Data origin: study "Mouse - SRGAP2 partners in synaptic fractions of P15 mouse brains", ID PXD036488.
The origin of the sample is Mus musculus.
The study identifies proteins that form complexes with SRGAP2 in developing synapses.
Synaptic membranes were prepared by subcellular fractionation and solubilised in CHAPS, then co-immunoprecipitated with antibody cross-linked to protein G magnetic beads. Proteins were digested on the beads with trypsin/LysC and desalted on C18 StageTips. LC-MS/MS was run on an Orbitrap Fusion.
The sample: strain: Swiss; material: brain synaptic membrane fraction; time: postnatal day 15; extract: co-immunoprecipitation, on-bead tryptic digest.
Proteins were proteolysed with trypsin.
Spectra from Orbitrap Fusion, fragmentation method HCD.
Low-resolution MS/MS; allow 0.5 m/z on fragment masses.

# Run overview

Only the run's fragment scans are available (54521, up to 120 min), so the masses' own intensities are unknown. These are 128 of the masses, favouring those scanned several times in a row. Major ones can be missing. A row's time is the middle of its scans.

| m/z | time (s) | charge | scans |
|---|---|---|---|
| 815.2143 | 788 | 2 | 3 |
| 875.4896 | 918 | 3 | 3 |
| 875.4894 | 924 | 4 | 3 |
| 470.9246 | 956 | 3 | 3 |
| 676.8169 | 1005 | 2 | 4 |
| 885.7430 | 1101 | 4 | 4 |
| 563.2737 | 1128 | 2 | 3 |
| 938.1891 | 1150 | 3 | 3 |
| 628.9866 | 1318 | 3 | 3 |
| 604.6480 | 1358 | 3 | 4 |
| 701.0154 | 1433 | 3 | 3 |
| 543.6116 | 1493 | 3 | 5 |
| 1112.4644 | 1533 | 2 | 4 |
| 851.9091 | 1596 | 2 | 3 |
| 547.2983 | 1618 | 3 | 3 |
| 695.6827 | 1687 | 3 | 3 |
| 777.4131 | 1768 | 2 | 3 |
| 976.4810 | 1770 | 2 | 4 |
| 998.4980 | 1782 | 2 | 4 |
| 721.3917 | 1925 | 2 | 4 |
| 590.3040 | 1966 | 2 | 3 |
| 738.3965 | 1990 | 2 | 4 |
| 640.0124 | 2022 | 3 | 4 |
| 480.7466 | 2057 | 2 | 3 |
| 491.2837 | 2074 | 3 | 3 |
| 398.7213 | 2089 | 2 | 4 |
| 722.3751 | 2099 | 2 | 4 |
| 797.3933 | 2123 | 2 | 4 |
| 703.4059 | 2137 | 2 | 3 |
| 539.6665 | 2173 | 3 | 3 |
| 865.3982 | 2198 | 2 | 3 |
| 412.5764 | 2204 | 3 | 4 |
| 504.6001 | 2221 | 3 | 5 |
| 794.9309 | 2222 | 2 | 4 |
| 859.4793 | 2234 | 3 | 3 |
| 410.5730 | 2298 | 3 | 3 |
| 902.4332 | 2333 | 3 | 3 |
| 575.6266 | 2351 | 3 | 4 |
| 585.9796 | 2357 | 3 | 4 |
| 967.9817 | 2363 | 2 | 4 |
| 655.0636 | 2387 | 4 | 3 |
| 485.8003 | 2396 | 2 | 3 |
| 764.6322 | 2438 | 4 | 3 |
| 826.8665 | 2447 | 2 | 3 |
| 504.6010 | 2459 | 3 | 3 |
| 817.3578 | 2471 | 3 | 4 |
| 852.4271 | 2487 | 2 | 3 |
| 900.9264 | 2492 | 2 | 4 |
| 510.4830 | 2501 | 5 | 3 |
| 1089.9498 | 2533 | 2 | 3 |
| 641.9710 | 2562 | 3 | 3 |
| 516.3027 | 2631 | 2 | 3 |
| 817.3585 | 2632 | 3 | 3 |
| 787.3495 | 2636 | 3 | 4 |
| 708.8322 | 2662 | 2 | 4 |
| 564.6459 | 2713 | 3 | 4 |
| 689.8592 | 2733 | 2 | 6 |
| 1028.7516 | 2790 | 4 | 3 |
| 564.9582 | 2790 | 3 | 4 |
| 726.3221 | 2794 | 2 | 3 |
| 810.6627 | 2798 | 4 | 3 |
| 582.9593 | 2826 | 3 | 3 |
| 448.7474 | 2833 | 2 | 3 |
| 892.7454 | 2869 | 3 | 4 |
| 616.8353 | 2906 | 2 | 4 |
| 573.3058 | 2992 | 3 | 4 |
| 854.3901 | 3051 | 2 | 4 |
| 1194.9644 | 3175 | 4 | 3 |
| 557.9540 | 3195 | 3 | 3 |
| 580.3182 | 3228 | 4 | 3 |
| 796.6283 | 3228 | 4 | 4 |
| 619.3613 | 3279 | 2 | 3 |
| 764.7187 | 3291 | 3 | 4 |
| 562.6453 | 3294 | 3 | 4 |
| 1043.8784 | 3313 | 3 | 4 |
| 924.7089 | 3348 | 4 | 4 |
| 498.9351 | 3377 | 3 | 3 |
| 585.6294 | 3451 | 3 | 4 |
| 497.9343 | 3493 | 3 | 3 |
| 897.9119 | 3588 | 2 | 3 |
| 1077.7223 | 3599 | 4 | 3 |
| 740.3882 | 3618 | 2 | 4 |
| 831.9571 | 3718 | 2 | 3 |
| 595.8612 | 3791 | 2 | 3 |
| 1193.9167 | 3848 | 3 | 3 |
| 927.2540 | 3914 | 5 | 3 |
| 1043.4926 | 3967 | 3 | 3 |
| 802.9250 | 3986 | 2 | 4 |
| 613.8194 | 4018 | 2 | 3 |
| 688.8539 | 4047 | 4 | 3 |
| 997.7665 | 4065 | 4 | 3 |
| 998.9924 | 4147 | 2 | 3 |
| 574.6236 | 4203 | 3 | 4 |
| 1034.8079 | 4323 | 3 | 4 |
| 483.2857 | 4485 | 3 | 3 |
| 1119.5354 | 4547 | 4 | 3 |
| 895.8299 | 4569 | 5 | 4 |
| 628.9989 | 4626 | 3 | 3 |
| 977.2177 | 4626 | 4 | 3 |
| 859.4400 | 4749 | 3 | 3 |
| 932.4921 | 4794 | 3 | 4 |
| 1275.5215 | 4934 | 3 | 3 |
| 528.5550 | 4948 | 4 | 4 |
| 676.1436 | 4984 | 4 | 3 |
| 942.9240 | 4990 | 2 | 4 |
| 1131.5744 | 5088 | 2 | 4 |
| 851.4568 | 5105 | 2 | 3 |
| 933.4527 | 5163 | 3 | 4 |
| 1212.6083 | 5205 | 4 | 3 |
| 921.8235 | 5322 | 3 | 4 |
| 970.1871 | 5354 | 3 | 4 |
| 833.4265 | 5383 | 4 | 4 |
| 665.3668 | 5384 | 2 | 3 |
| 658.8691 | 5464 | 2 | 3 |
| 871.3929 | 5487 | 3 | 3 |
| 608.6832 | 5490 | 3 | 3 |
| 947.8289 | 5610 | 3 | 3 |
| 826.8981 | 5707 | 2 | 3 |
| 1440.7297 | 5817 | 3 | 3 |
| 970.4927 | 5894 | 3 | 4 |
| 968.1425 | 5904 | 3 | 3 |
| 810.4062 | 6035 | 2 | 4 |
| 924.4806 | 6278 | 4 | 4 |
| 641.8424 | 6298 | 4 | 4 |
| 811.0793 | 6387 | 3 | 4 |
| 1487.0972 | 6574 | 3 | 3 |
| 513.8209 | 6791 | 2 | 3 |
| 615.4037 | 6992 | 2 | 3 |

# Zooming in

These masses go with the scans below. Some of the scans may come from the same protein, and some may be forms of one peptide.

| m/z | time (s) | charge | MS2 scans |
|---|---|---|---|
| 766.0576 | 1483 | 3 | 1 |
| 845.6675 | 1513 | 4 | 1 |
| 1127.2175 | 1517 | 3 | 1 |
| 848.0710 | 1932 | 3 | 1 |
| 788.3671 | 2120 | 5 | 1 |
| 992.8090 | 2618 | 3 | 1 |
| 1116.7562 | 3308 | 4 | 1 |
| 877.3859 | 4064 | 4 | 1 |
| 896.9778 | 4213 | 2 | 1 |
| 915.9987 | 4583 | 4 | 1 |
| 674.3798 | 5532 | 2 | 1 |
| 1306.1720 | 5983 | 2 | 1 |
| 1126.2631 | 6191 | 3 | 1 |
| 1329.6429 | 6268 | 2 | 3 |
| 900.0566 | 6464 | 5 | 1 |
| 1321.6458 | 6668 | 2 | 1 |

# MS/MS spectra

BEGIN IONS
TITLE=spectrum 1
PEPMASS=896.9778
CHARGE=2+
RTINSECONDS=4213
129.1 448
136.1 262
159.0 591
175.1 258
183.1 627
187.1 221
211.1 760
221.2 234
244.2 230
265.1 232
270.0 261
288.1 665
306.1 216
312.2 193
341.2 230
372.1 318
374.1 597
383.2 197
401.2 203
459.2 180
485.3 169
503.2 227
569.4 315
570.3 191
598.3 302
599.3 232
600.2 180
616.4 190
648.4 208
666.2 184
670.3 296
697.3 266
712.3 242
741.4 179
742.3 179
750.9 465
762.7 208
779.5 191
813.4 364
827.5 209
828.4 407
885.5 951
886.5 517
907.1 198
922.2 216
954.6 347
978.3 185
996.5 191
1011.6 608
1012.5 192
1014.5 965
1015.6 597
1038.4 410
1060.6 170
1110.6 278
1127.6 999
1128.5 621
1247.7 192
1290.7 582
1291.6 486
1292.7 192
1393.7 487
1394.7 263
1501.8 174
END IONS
Peaks accounted for: y1+ = 175.1; y5+ = 569.4; y6+ = 670.3; y7+ = 741.4; y8+ = 828.4; y9+ = 885.5; y10+ = 1014.5; y11+ = 1127.6; y12+ = 1290.7; y14++ = 750.9; b4+ = 503.2; b5+ = 666.2; b6+ = 779.5; y10-H2O+ = 996.5; y11-NH3+ = 1110.6; b3-H2O+ = 372.1; b4-H2O+ = 485.3; b14-H2O+ = 1501.8; a2+ = 265.1; immonium Y = 136.1; y9+ M+1 = 886.5; y10+ M+1 = 1015.6; y11+ M+1 = 1128.5; y12+ M+1 = 1291.6
Proposed peptide: EYPLYIEGSATPVVVR
Estimated confidence: almost certain, 99%
From: FERM domain-containing protein 4A (Frmd4a, Q8BIE6)

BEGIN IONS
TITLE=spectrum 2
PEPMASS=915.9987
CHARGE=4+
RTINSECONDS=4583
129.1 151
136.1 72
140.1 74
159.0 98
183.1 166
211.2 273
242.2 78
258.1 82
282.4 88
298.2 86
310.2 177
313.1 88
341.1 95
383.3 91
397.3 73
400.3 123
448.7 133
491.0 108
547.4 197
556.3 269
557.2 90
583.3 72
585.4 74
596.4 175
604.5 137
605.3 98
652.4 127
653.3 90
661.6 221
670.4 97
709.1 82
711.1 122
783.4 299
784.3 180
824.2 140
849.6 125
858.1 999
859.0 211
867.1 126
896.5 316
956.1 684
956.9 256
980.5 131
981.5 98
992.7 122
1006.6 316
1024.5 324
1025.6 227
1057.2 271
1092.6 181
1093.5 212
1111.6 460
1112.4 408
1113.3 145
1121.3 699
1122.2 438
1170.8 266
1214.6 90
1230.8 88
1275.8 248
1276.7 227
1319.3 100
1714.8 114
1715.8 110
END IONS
Peaks accounted for: y3+ = 400.3; y5+ = 585.4; y9+ = 980.5; y9++ = 491.0; y11+ = 1214.6; y16+ = 1714.8; y16++ = 858.1; y18++ = 956.1; y19++ = 1006.6; y20++ = 1057.2; y21++ = 1092.6; y22++ = 1121.3; y23++ = 1170.8; y25++ = 1275.8; y26++ = 1319.3; b5+ = 583.3; b6+ = 670.4; b7+ = 783.4; b8+ = 896.5; b8++ = 448.7; b9+ = 1024.5; b10+ = 1111.6; b10++ = 556.3; b12++ = 661.6; b13++ = 711.1; b10-H2O+ = 1093.5; b17-H2O++ = 867.1; a1+ or y1-H2O+ = 129.1; y3-NH3+ or b7-H2O++ = 383.3; b6-H2O+ or b12-H2O++ = 652.4; b7+ M+1 = 784.3; y9+ M+1 = 981.5; b9+ M+1 = 1025.6; b10+ M+1 = 1112.4; y16+ M+1 = 1715.8
Proposed peptide: RQANISLLQSPLVGATTPVPGQSMFSPANIGQPRK
Estimated confidence: almost certain, 99%
From: Nucleoporin NUP35 (Nup35, Q8R4R6)

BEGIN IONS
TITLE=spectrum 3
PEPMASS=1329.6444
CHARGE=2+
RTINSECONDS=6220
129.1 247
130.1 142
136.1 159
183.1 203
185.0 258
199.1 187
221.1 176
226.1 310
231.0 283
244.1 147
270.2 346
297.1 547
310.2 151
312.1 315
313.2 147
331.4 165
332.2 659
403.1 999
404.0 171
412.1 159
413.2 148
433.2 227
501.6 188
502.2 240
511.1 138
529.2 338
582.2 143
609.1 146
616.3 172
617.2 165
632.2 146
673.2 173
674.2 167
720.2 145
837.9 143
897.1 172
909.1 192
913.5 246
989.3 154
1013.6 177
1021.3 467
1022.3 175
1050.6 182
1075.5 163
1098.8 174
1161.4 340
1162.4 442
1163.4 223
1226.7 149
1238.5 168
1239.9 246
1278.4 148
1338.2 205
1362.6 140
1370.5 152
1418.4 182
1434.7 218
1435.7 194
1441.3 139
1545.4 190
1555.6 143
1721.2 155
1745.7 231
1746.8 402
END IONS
Peaks accounted for: y2+ = 244.1; y3+ = 331.4; y5+ = 529.2; y6+ = 616.3; y7+ = 673.2; y11+ = 1161.4; y14+ = 1434.7; y17+ = 1745.7; y18++ = 909.1; y20++ = 1021.3; b2+ = 185.0; b3+ = 332.2; b4+ = 403.1; b5+ = 502.2; b9+ = 913.5; y1-H2O+ = 129.1; y2-H2O+ = 226.1; b4+ M+1 = 404.0; y14+ M+1 = 1435.7
Proposed peptide: (ac)-AAFAVDPQAPTLGSEPMM(ox)LGSPTSPK
Estimated confidence: about even, 50%
Next best: (ac)-AAFAVDPQAPTLGSEPM(ox)MLGSPTSPK - about even, 45%
From: Nucleoporin NUP35 (Nup35, Q8R4R6)

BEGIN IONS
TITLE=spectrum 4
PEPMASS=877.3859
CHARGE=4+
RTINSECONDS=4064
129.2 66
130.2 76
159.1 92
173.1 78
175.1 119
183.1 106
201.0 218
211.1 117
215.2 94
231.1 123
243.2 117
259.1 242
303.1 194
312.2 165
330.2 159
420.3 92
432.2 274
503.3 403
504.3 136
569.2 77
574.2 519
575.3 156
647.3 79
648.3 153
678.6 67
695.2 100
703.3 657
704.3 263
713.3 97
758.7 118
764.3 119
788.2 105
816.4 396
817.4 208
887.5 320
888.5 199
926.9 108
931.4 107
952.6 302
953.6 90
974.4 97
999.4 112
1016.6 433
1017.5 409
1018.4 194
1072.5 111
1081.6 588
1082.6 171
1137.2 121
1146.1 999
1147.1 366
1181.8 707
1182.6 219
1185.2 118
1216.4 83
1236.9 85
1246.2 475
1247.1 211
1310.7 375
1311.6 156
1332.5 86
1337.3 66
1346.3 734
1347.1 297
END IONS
Peaks accounted for: y1+ = 175.1; y2+ = 303.1; y3+ = 432.2; y4+ = 503.3; y5+ = 574.2; y6+ = 703.3; y7+ = 816.4; y8+ = 887.5; y9+ = 1016.6; y16++ = 931.4; b16++ = 952.6; b17+++ = 678.6; b18++ = 1081.6; b19++ = 1146.1; b19+++ = 764.3; b20++ = 1181.8; b20+++ = 788.2; b21++ = 1246.2; b22++ = 1310.7; b23++ = 1346.3; y9-NH3+ = 999.4; b18-H2O++ = 1072.5; b19-H2O++ = 1137.2; b23-H2O++ = 1337.3; y4+ M+1 = 504.3; y5+ M+1 = 575.3; y6+ M+1 = 704.3; y7+ M+1 = 817.4; y8+ M+1 = 888.5
Proposed peptide: SEDGRILSDREEEEEEEEEAEEALEAAEQR
Estimated confidence: almost certain, 99%
From: 1-phosphatidylinositol 4,5-bisphosphate phosphodiesterase delta-3 (Plcd3, Q8K2J0)

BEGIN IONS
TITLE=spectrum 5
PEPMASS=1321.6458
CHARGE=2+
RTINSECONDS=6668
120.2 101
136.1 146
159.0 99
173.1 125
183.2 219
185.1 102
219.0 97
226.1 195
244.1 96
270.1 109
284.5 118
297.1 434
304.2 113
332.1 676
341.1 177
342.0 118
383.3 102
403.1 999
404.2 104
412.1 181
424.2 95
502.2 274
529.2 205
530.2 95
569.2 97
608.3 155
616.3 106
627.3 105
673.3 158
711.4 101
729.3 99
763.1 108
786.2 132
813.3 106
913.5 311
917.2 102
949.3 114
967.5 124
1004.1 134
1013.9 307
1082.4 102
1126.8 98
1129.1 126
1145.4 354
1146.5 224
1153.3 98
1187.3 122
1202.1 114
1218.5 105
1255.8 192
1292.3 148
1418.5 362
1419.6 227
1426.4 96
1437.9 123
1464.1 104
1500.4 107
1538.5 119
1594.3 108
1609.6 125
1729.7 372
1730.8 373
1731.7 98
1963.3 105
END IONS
Peaks accounted for: y2+ = 244.1; y5+ = 529.2; y6+ = 616.3; y7+ = 673.3; y8+ = 786.2; y9+ = 917.2; y11+ = 1145.4; y14+ = 1418.5; y17+ = 1729.7; y20++ = 1013.9; b2+ = 185.1; b3+ = 332.1; b4+ = 403.1; b5+ = 502.2; b9+ = 913.5; y2-H2O+ = 226.1; a3+ = 304.2; immonium F = 120.2; b4+ M+1 = 404.2; y5+ M+1 = 530.2; y11+ M+1 = 1146.5; y14+ M+1 = 1419.6; y17+ M+1 = 1730.8
Proposed peptide: (ac)-AAFAVDPQAPTLGSEPMMLGSPTSPK
Estimated confidence: almost certain, 99%
From: Nucleoporin NUP35 (Nup35, Q8R4R6)

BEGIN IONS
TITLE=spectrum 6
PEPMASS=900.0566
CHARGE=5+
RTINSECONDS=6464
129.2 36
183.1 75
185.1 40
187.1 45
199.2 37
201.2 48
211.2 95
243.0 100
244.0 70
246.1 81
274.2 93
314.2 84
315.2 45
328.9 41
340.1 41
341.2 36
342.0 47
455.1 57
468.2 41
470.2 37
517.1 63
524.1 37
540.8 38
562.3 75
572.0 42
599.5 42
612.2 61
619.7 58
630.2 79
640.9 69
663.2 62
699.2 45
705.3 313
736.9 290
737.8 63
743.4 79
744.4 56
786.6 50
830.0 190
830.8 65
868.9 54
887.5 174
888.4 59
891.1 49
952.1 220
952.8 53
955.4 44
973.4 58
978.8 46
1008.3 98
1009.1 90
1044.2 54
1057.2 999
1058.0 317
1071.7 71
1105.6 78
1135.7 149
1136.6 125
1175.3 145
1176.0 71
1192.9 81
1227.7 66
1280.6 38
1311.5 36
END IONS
Peaks accounted for: y3+ = 468.2; y10++ = 562.3; y15++ = 830.0; y16++ = 887.5; y17++ = 952.1; y19++ = 1057.2; y32+++ = 1175.3; b2+ = 274.2; b4+ = 517.1; b5+ = 630.2; b6+ = 743.4; b8+ = 973.4; b21++ = 1192.9; y2-NH3+ = 314.2; b8-H2O+ = 955.4; a2+ = 246.1; y13++ or y20-H2O+++ = 736.9
Proposed peptide: SWQDLIETPLTSSGLHYLQTLPLEDSVFSDSAAISPEHRR
Estimated confidence: almost certain, 99%
From: Connector enhancer of kinase suppressor of ras 2 (Cnksr2, Q80YA9)

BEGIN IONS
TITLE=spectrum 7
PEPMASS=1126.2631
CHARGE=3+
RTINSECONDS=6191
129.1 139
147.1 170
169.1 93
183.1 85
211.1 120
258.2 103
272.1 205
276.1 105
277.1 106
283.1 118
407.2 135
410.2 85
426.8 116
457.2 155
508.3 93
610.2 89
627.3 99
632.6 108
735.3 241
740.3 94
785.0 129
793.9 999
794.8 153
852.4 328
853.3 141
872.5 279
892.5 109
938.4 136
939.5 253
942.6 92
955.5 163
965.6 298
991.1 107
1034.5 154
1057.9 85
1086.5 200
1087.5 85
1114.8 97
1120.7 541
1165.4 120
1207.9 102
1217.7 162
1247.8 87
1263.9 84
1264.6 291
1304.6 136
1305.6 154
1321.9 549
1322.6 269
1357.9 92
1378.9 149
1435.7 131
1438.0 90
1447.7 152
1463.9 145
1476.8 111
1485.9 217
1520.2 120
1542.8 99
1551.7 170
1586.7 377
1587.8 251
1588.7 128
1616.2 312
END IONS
Peaks accounted for: y2+ = 272.1; y4+ = 457.2; y8+ = 852.4; y8++ = 426.8; y9+ = 939.5; y10+ = 1086.5; y11+ = 1217.7; y12+ = 1304.6; y15+ = 1586.7; y15++ = 793.9; y18++ = 942.6; b6+ = 627.3; b7+ = 740.3; b9+ = 955.5; b12+ = 1264.6; b13+ = 1321.9; b4-NH3+ = 410.2; b6-NH3+ = 610.2; b9-NH3+ = 938.4; b10-H2O+ = 1034.5; b15-NH3+ = 1476.8; y8+ M+1 = 853.3; y10+ M+1 = 1087.5; y15+ M+1 = 1587.8
Proposed peptide: QANISLLQSPLVGATTPVPGQSMFSPANIGQPR
Estimated confidence: almost certain, 99%
From: Nucleoporin NUP35 (Nup35, Q8R4R6)

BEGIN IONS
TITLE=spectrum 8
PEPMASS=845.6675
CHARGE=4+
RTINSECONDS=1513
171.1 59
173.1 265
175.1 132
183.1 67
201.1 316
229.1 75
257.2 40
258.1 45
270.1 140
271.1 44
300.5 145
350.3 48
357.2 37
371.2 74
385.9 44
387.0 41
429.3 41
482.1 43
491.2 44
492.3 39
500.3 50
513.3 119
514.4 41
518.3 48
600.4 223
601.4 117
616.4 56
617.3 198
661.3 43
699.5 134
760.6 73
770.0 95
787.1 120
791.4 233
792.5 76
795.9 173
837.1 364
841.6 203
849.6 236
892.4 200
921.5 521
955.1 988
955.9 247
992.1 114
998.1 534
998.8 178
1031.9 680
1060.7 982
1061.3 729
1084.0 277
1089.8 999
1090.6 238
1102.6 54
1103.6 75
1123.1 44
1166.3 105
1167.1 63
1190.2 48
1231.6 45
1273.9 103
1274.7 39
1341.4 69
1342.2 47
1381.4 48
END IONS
Peaks accounted for: y4+ = 513.3; y4++ = 257.2; y5+ = 600.4; y6+ = 699.5; y6++ = 350.3; y7++ = 385.9; y8++ = 429.3; y11+ = 1102.6; y21++ = 1166.3; y23++ = 1273.9; y23+++ = 849.6; y24+++ = 892.4; y25++ = 1381.4; y26+++ = 955.1; y27+++ = 998.1; y28+++ = 1031.9; y29+++ = 1060.7; b2+ = 201.1; b5+ = 518.3; b9+ = 921.5; b21++ = 1190.2; b25++ = 1341.4; b2-H2O+ = 183.1; b3-H2O+ = 270.1; b4-H2O+ = 371.2; b5-H2O+ = 500.3; a2+ = 173.1; y30+++ or b19++ = 1089.8; y4+ M+1 = 514.4; y5+ M+1 = 601.4
Proposed peptide: LSSTETSQSQSSHEEFRQEVTGSSAVSPIRK
Estimated confidence: almost certain, 99%
From: Connector enhancer of kinase suppressor of ras 2 (Cnksr2, Q80YA9)

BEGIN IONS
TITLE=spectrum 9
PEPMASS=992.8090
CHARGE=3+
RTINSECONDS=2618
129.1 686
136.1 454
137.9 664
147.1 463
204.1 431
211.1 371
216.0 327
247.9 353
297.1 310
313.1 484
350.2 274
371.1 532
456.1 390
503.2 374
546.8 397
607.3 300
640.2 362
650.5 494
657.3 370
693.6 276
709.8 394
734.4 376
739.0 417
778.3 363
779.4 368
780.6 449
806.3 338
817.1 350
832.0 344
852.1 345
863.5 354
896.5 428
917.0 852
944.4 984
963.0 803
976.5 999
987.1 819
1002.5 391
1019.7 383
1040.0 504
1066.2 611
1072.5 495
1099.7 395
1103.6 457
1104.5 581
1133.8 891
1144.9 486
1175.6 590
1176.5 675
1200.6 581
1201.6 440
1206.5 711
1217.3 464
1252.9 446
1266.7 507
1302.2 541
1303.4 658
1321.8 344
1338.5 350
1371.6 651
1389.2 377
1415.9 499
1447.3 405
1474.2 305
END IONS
Peaks accounted for: y1+ = 147.1; y6+ = 734.4; y7+ = 863.5; y8+ = 976.5; y9+ = 1104.5; y10+ = 1175.6; b4+ = 313.1; b11+ = 1072.5; b12+ = 1200.6; b26++ = 1415.9; y1-H2O+ = 129.1; p-H2O+++ = 987.1; b12+ M+1 = 1201.6
Proposed peptide: AAVAQASRDMAQMNDLQAQIEESNKEK
Estimated confidence: highly likely, 90%
From: Unconventional myosin-XVIIIa (Myo18a, Q9JMH9)

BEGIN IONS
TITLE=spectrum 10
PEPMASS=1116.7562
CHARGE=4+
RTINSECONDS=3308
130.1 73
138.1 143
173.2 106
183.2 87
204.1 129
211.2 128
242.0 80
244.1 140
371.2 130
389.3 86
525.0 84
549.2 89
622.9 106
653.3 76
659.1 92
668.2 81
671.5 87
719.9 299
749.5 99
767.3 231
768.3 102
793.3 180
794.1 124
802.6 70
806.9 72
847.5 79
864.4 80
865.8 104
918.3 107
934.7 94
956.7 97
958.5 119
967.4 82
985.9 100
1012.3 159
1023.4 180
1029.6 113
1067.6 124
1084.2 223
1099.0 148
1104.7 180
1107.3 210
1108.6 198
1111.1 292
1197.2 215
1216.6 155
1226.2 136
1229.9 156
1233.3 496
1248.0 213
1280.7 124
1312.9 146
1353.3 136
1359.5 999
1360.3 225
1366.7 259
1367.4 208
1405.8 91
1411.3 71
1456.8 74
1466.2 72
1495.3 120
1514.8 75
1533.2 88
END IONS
Peaks accounted for: y9++ = 525.0; y11++ = 622.9; y12++ = 671.5; y13++ = 719.9; y17++ = 956.7; y32+++ = 1233.3; y36+++ = 1359.5; b2+ = 173.2; b4+ = 389.3; b14+ = 1405.8; y1-NH3+ = 130.1; y25-H2O++ = 1456.8; b3-H2O+ = 242.0; b4-H2O+ = 371.2; y6-H2O+ or b8-H2O+ = 749.5; y6+ or b8+ = 767.3
Proposed peptide: TASEPPLAPPVSEEEDEEEEEEEDDNEPPPVIAPRPEHTK
Estimated confidence: highly likely, 90%
From: Serine/threonine-protein kinase PAK 3 (Pak3, Q61036)

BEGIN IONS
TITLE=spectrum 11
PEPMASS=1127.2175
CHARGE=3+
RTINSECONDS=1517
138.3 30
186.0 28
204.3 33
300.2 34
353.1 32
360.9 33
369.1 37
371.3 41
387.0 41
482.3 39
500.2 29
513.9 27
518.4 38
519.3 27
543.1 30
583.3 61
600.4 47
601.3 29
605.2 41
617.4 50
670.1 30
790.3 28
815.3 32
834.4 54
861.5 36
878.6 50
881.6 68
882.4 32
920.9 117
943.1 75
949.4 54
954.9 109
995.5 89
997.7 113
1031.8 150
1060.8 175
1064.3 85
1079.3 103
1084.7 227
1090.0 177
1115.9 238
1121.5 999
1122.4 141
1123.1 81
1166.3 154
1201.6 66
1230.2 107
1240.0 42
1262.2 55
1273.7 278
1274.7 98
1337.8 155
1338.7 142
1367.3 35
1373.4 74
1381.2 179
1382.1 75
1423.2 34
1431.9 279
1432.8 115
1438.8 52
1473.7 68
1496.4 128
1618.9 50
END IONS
The same neutral mass as scan 8, in a different charge state and at about the same time. Shared peaks include scan 8's b5+, y5+, y21++, y23++, y25++, y26+++, y28+++ and y29+++.
Peaks accounted for: y5+ = 600.4; y12+ = 1201.6; y16++ = 881.6; y19++ = 1079.3; y21++ = 1166.3; y22++ = 1230.2; y23++ = 1273.7; y24++ = 1337.8; y25++ = 1381.2; y26++ = 1431.9; y26+++ = 954.9; y27++ = 1496.4; y28+++ = 1031.8; y29+++ = 1060.8; b5+ = 518.4; b8+ = 834.4; b15+ = 1618.9; b19++ = 1090.0; b23++ = 1262.2; y5-NH3+ = 583.3; y11-H2O+ = 1084.7; b5-H2O+ = 500.2; b28-H2O++ = 1473.7; p-H2O+++ = 1121.5
Proposed peptide: LSSTETSQSQSSHEEFRQEVTGSSAVSPIRK
Estimated confidence: highly likely, 90%
From: Connector enhancer of kinase suppressor of ras 2 (Cnksr2, Q80YA9)

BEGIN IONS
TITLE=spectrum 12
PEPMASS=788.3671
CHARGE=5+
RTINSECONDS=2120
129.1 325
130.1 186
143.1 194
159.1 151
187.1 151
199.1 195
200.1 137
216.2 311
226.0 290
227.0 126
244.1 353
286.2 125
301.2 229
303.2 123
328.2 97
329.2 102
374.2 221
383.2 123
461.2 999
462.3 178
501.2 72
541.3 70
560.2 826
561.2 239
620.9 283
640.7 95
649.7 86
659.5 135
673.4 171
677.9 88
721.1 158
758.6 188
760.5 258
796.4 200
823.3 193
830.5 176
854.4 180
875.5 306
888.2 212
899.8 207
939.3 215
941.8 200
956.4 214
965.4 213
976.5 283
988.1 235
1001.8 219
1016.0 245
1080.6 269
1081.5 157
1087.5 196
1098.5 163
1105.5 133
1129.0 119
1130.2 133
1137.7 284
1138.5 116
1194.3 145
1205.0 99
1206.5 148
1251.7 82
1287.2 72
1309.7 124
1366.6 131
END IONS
Peaks accounted for: y2+ = 303.2; y3+ = 374.2; y4+ = 461.2; y5+ = 560.2; y6+ = 673.4; y7+ = 760.5; y8+ = 875.5; y9+ = 976.5; y10+ = 1105.5; y11+ = 1206.5; b2+ = 159.1; b3+ = 216.2; b4+ = 329.2; b6+ = 501.2; b13+ = 1309.7; b21++ = 1016.0; b21+++ = 677.9; b22++ = 1080.6; b23++ = 1137.7; b24++ = 1194.3; b25++ = 1251.7; b29+++ = 988.1; y2-NH3+ = 286.2; y10-H2O+ = 1087.5; y4+ M+1 = 462.3; y5+ M+1 = 561.2
Proposed peptide: TGGIGDSRPPSFHPHASGGSQENLDNDTETDSLVSAQR selected as M+1
Estimated confidence: highly likely, 95%
From: Segment polarity protein dishevelled homolog DVL-3 (Dvl3, Q61062)

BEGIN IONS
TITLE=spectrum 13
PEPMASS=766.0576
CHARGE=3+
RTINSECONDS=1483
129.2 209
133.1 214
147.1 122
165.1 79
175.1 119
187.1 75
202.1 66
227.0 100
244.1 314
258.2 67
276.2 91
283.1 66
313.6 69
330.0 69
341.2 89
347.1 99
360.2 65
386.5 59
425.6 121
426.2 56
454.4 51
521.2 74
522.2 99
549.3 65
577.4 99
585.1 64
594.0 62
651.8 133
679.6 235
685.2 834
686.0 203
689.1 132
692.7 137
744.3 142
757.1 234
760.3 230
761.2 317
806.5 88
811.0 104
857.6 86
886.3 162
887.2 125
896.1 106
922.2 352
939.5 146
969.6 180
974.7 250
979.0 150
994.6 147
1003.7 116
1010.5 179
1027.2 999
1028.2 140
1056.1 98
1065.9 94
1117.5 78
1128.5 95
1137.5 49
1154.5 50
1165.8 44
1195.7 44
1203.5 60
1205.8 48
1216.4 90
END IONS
Peaks accounted for: y1+ = 175.1; y3+ = 360.2; y12+ = 1205.8; y13++ = 651.8; y17++ = 886.3; y18++ = 922.2; y19++ = 979.0; y20++ = 1027.2; y20+++ = 685.2; b2+ = 244.1; b3+ = 341.2; b4+ = 454.4; b9+ = 994.6; b20+++ = 689.1; b2-NH3+ = 227.0; p-H2O+++ = 760.3
Proposed peptide: DQPLAVDRVPGPSNGPQHAQGR
Estimated confidence: highly likely, 90%
From: Nitric oxide synthase 1 (Nos1, Q9Z0J4)

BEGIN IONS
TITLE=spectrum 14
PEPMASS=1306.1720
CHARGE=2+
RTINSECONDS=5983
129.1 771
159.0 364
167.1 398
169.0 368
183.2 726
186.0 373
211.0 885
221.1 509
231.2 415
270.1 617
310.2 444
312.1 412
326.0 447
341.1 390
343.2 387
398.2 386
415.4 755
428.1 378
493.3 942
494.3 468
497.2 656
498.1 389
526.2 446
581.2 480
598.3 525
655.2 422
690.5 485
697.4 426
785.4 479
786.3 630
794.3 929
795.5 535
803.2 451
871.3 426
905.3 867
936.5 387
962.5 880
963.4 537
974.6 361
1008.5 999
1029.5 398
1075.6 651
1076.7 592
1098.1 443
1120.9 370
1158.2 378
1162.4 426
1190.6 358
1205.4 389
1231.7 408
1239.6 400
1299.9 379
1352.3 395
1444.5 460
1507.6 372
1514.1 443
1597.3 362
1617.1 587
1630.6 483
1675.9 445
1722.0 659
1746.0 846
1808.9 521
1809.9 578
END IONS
Peaks accounted for: y4+ = 497.2; y5+ = 598.3; y6+ = 697.4; y7+ = 794.3; y9+ = 962.5; y10+ = 1075.6; y11+ = 1190.6; y14+ = 1507.6; y17+ = 1808.9; b2+ = 159.0; b8+ = 803.2; b5-NH3+ = 398.2; b8-H2O+ = 785.4; b8-NH3+ = 786.3; y7+ M+1 = 795.5; y9+ M+1 = 963.4; y17+ M+1 = 1809.9
Proposed peptide: TGANAQFLPGFLM(ox)GDLPAPVTPQPR
Estimated confidence: almost certain, 99%
From: Nucleoporin NUP35 (Nup35, Q8R4R6)

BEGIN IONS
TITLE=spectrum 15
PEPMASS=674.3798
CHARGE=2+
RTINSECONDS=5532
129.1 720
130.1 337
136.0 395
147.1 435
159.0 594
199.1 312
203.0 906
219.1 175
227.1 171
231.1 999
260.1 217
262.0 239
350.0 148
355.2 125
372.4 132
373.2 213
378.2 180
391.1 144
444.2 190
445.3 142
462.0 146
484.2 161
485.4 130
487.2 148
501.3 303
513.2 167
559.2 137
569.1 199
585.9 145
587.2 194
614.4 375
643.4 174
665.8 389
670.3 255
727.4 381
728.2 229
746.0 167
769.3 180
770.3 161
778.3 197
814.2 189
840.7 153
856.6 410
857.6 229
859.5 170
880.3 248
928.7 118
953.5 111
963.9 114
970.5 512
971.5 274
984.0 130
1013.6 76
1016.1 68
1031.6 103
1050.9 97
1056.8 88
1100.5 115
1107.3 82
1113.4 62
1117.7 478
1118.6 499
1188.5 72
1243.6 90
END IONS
Peaks accounted for: y1+ = 147.1; y2+ = 260.1; y3+ = 373.2; y4+ = 501.3; y5+ = 614.4; y6+ = 727.4; y7+ = 856.6; y8+ = 970.5; y9+ = 1117.7; y9++ = 559.2; b2+ = 231.1; b3+ = 378.2; y1-H2O+ = 129.1; y3-H2O+ = 355.2; y4-NH3+ = 484.2; y8-NH3+ = 953.5; y9-NH3+ = 1100.5; a2+ = 203.0; a3+ = 350.0; p-H2O++ = 665.8; y6+ M+1 = 728.2; y7+ M+1 = 857.6; y8+ M+1 = 971.5
Proposed peptide: TEFNELIQLLK
Estimated confidence: almost certain, 99%
From: Tryptophan 5-hydroxylase 2 (Tph2, Q8CGV2)

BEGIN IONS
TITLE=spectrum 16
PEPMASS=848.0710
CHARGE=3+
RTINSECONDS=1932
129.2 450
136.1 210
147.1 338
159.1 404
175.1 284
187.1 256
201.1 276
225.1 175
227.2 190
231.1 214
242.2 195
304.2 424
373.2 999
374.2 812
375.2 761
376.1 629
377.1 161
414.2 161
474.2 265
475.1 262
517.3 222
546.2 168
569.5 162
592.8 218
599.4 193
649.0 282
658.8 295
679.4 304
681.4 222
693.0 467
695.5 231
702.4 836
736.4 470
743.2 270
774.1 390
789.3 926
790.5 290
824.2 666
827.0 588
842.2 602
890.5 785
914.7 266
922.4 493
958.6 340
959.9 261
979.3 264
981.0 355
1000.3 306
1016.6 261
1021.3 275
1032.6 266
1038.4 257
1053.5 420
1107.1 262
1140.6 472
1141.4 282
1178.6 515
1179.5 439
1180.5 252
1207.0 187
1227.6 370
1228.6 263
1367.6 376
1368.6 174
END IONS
Peaks accounted for: y1+ = 175.1; y2+ = 304.2; y4+ = 546.2; y6+ = 702.4; y7+ = 789.3; y8+ = 890.5; y9+ = 1053.5; y10+ = 1140.6; y11+ = 1227.6; y19++ = 1038.4; y22++ = 1178.6; b2+ = 187.1; b16++ = 827.0; b12-H2O++ = 592.8; b15-H2O++ = 736.4; a2+ = 159.1; p-H2O+++ = 842.2; immonium Y = 136.1; y10+ M+1 = 1141.4; y11+ M+1 = 1228.6
Proposed peptide: SVGSHTTRDSSSLSSYTSGVLEER
Estimated confidence: almost certain, 99%
From: Cdc42 effector protein 4 (Cdc42ep4, Q9JM96)

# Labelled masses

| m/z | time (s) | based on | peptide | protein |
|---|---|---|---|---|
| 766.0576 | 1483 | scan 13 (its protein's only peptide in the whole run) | DQPLAVDRVPGPSNGPQHAQGR | Nos1 (rests on one peptide) |
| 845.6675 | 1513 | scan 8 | LSSTETSQSQSSHEEFRQEVTGSSAVSPIRK | Cnksr2 |
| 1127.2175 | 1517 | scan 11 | LSSTETSQSQSSHEEFRQEVTGSSAVSPIRK | Cnksr2 |
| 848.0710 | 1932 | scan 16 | SVGSHTTRDSSSLSSYTSGVLEER | Cdc42ep4 |
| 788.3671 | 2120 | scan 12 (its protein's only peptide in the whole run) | TGGIGDSRPPSFHPHASGGSQENLDNDTETDSLVSAQR selected as M+1 | Dvl3 (rests on one peptide) |
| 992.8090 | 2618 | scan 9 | AAVAQASRDMAQMNDLQAQIEESNKEK | Myo18a |
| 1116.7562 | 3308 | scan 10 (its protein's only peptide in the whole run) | TASEPPLAPPVSEEEDEEEEEEEDDNEPPPVIAPRPEHTK | Pak3 (rests on one peptide) |
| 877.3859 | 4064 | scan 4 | SEDGRILSDREEEEEEEEEAEEALEAAEQR | Plcd3 |
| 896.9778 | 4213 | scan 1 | EYPLYIEGSATPVVVR | Frmd4a |
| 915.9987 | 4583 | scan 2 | RQANISLLQSPLVGATTPVPGQSMFSPANIGQPRK | Nup35 |
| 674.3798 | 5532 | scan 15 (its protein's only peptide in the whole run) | TEFNELIQLLK | Tph2 (rests on one peptide) |
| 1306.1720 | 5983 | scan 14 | TGANAQFLPGFLM(ox)GDLPAPVTPQPR | Nup35 |
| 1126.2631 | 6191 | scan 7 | QANISLLQSPLVGATTPVPGQSMFSPANIGQPR | Nup35 |
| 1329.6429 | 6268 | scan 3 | (ac)-AAFAVDPQAPTLGSEPMM(ox)LGSPTSPK (site uncertain) | Nup35 |
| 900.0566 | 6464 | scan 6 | SWQDLIETPLTSSGLHYLQTLPLEDSVFSDSAAISPEHRR | Cnksr2 |
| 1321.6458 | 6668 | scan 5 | (ac)-AAFAVDPQAPTLGSEPMMLGSPTSPK | Nup35 |

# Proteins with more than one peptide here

- Scans 2, 3, 5, 7 and 14: 4 peptides of Nucleoporin NUP35 (Nup35, Q8R4R6). These scans cover residues 2-52 and 112-146 of its 325 residues.
- Scans 6, 8 and 11: 2 peptides of Connector enhancer of kinase suppressor of ras 2 (Cnksr2, Q80YA9). These scans cover residues 730-760 and 767-806 of its 1032 residues.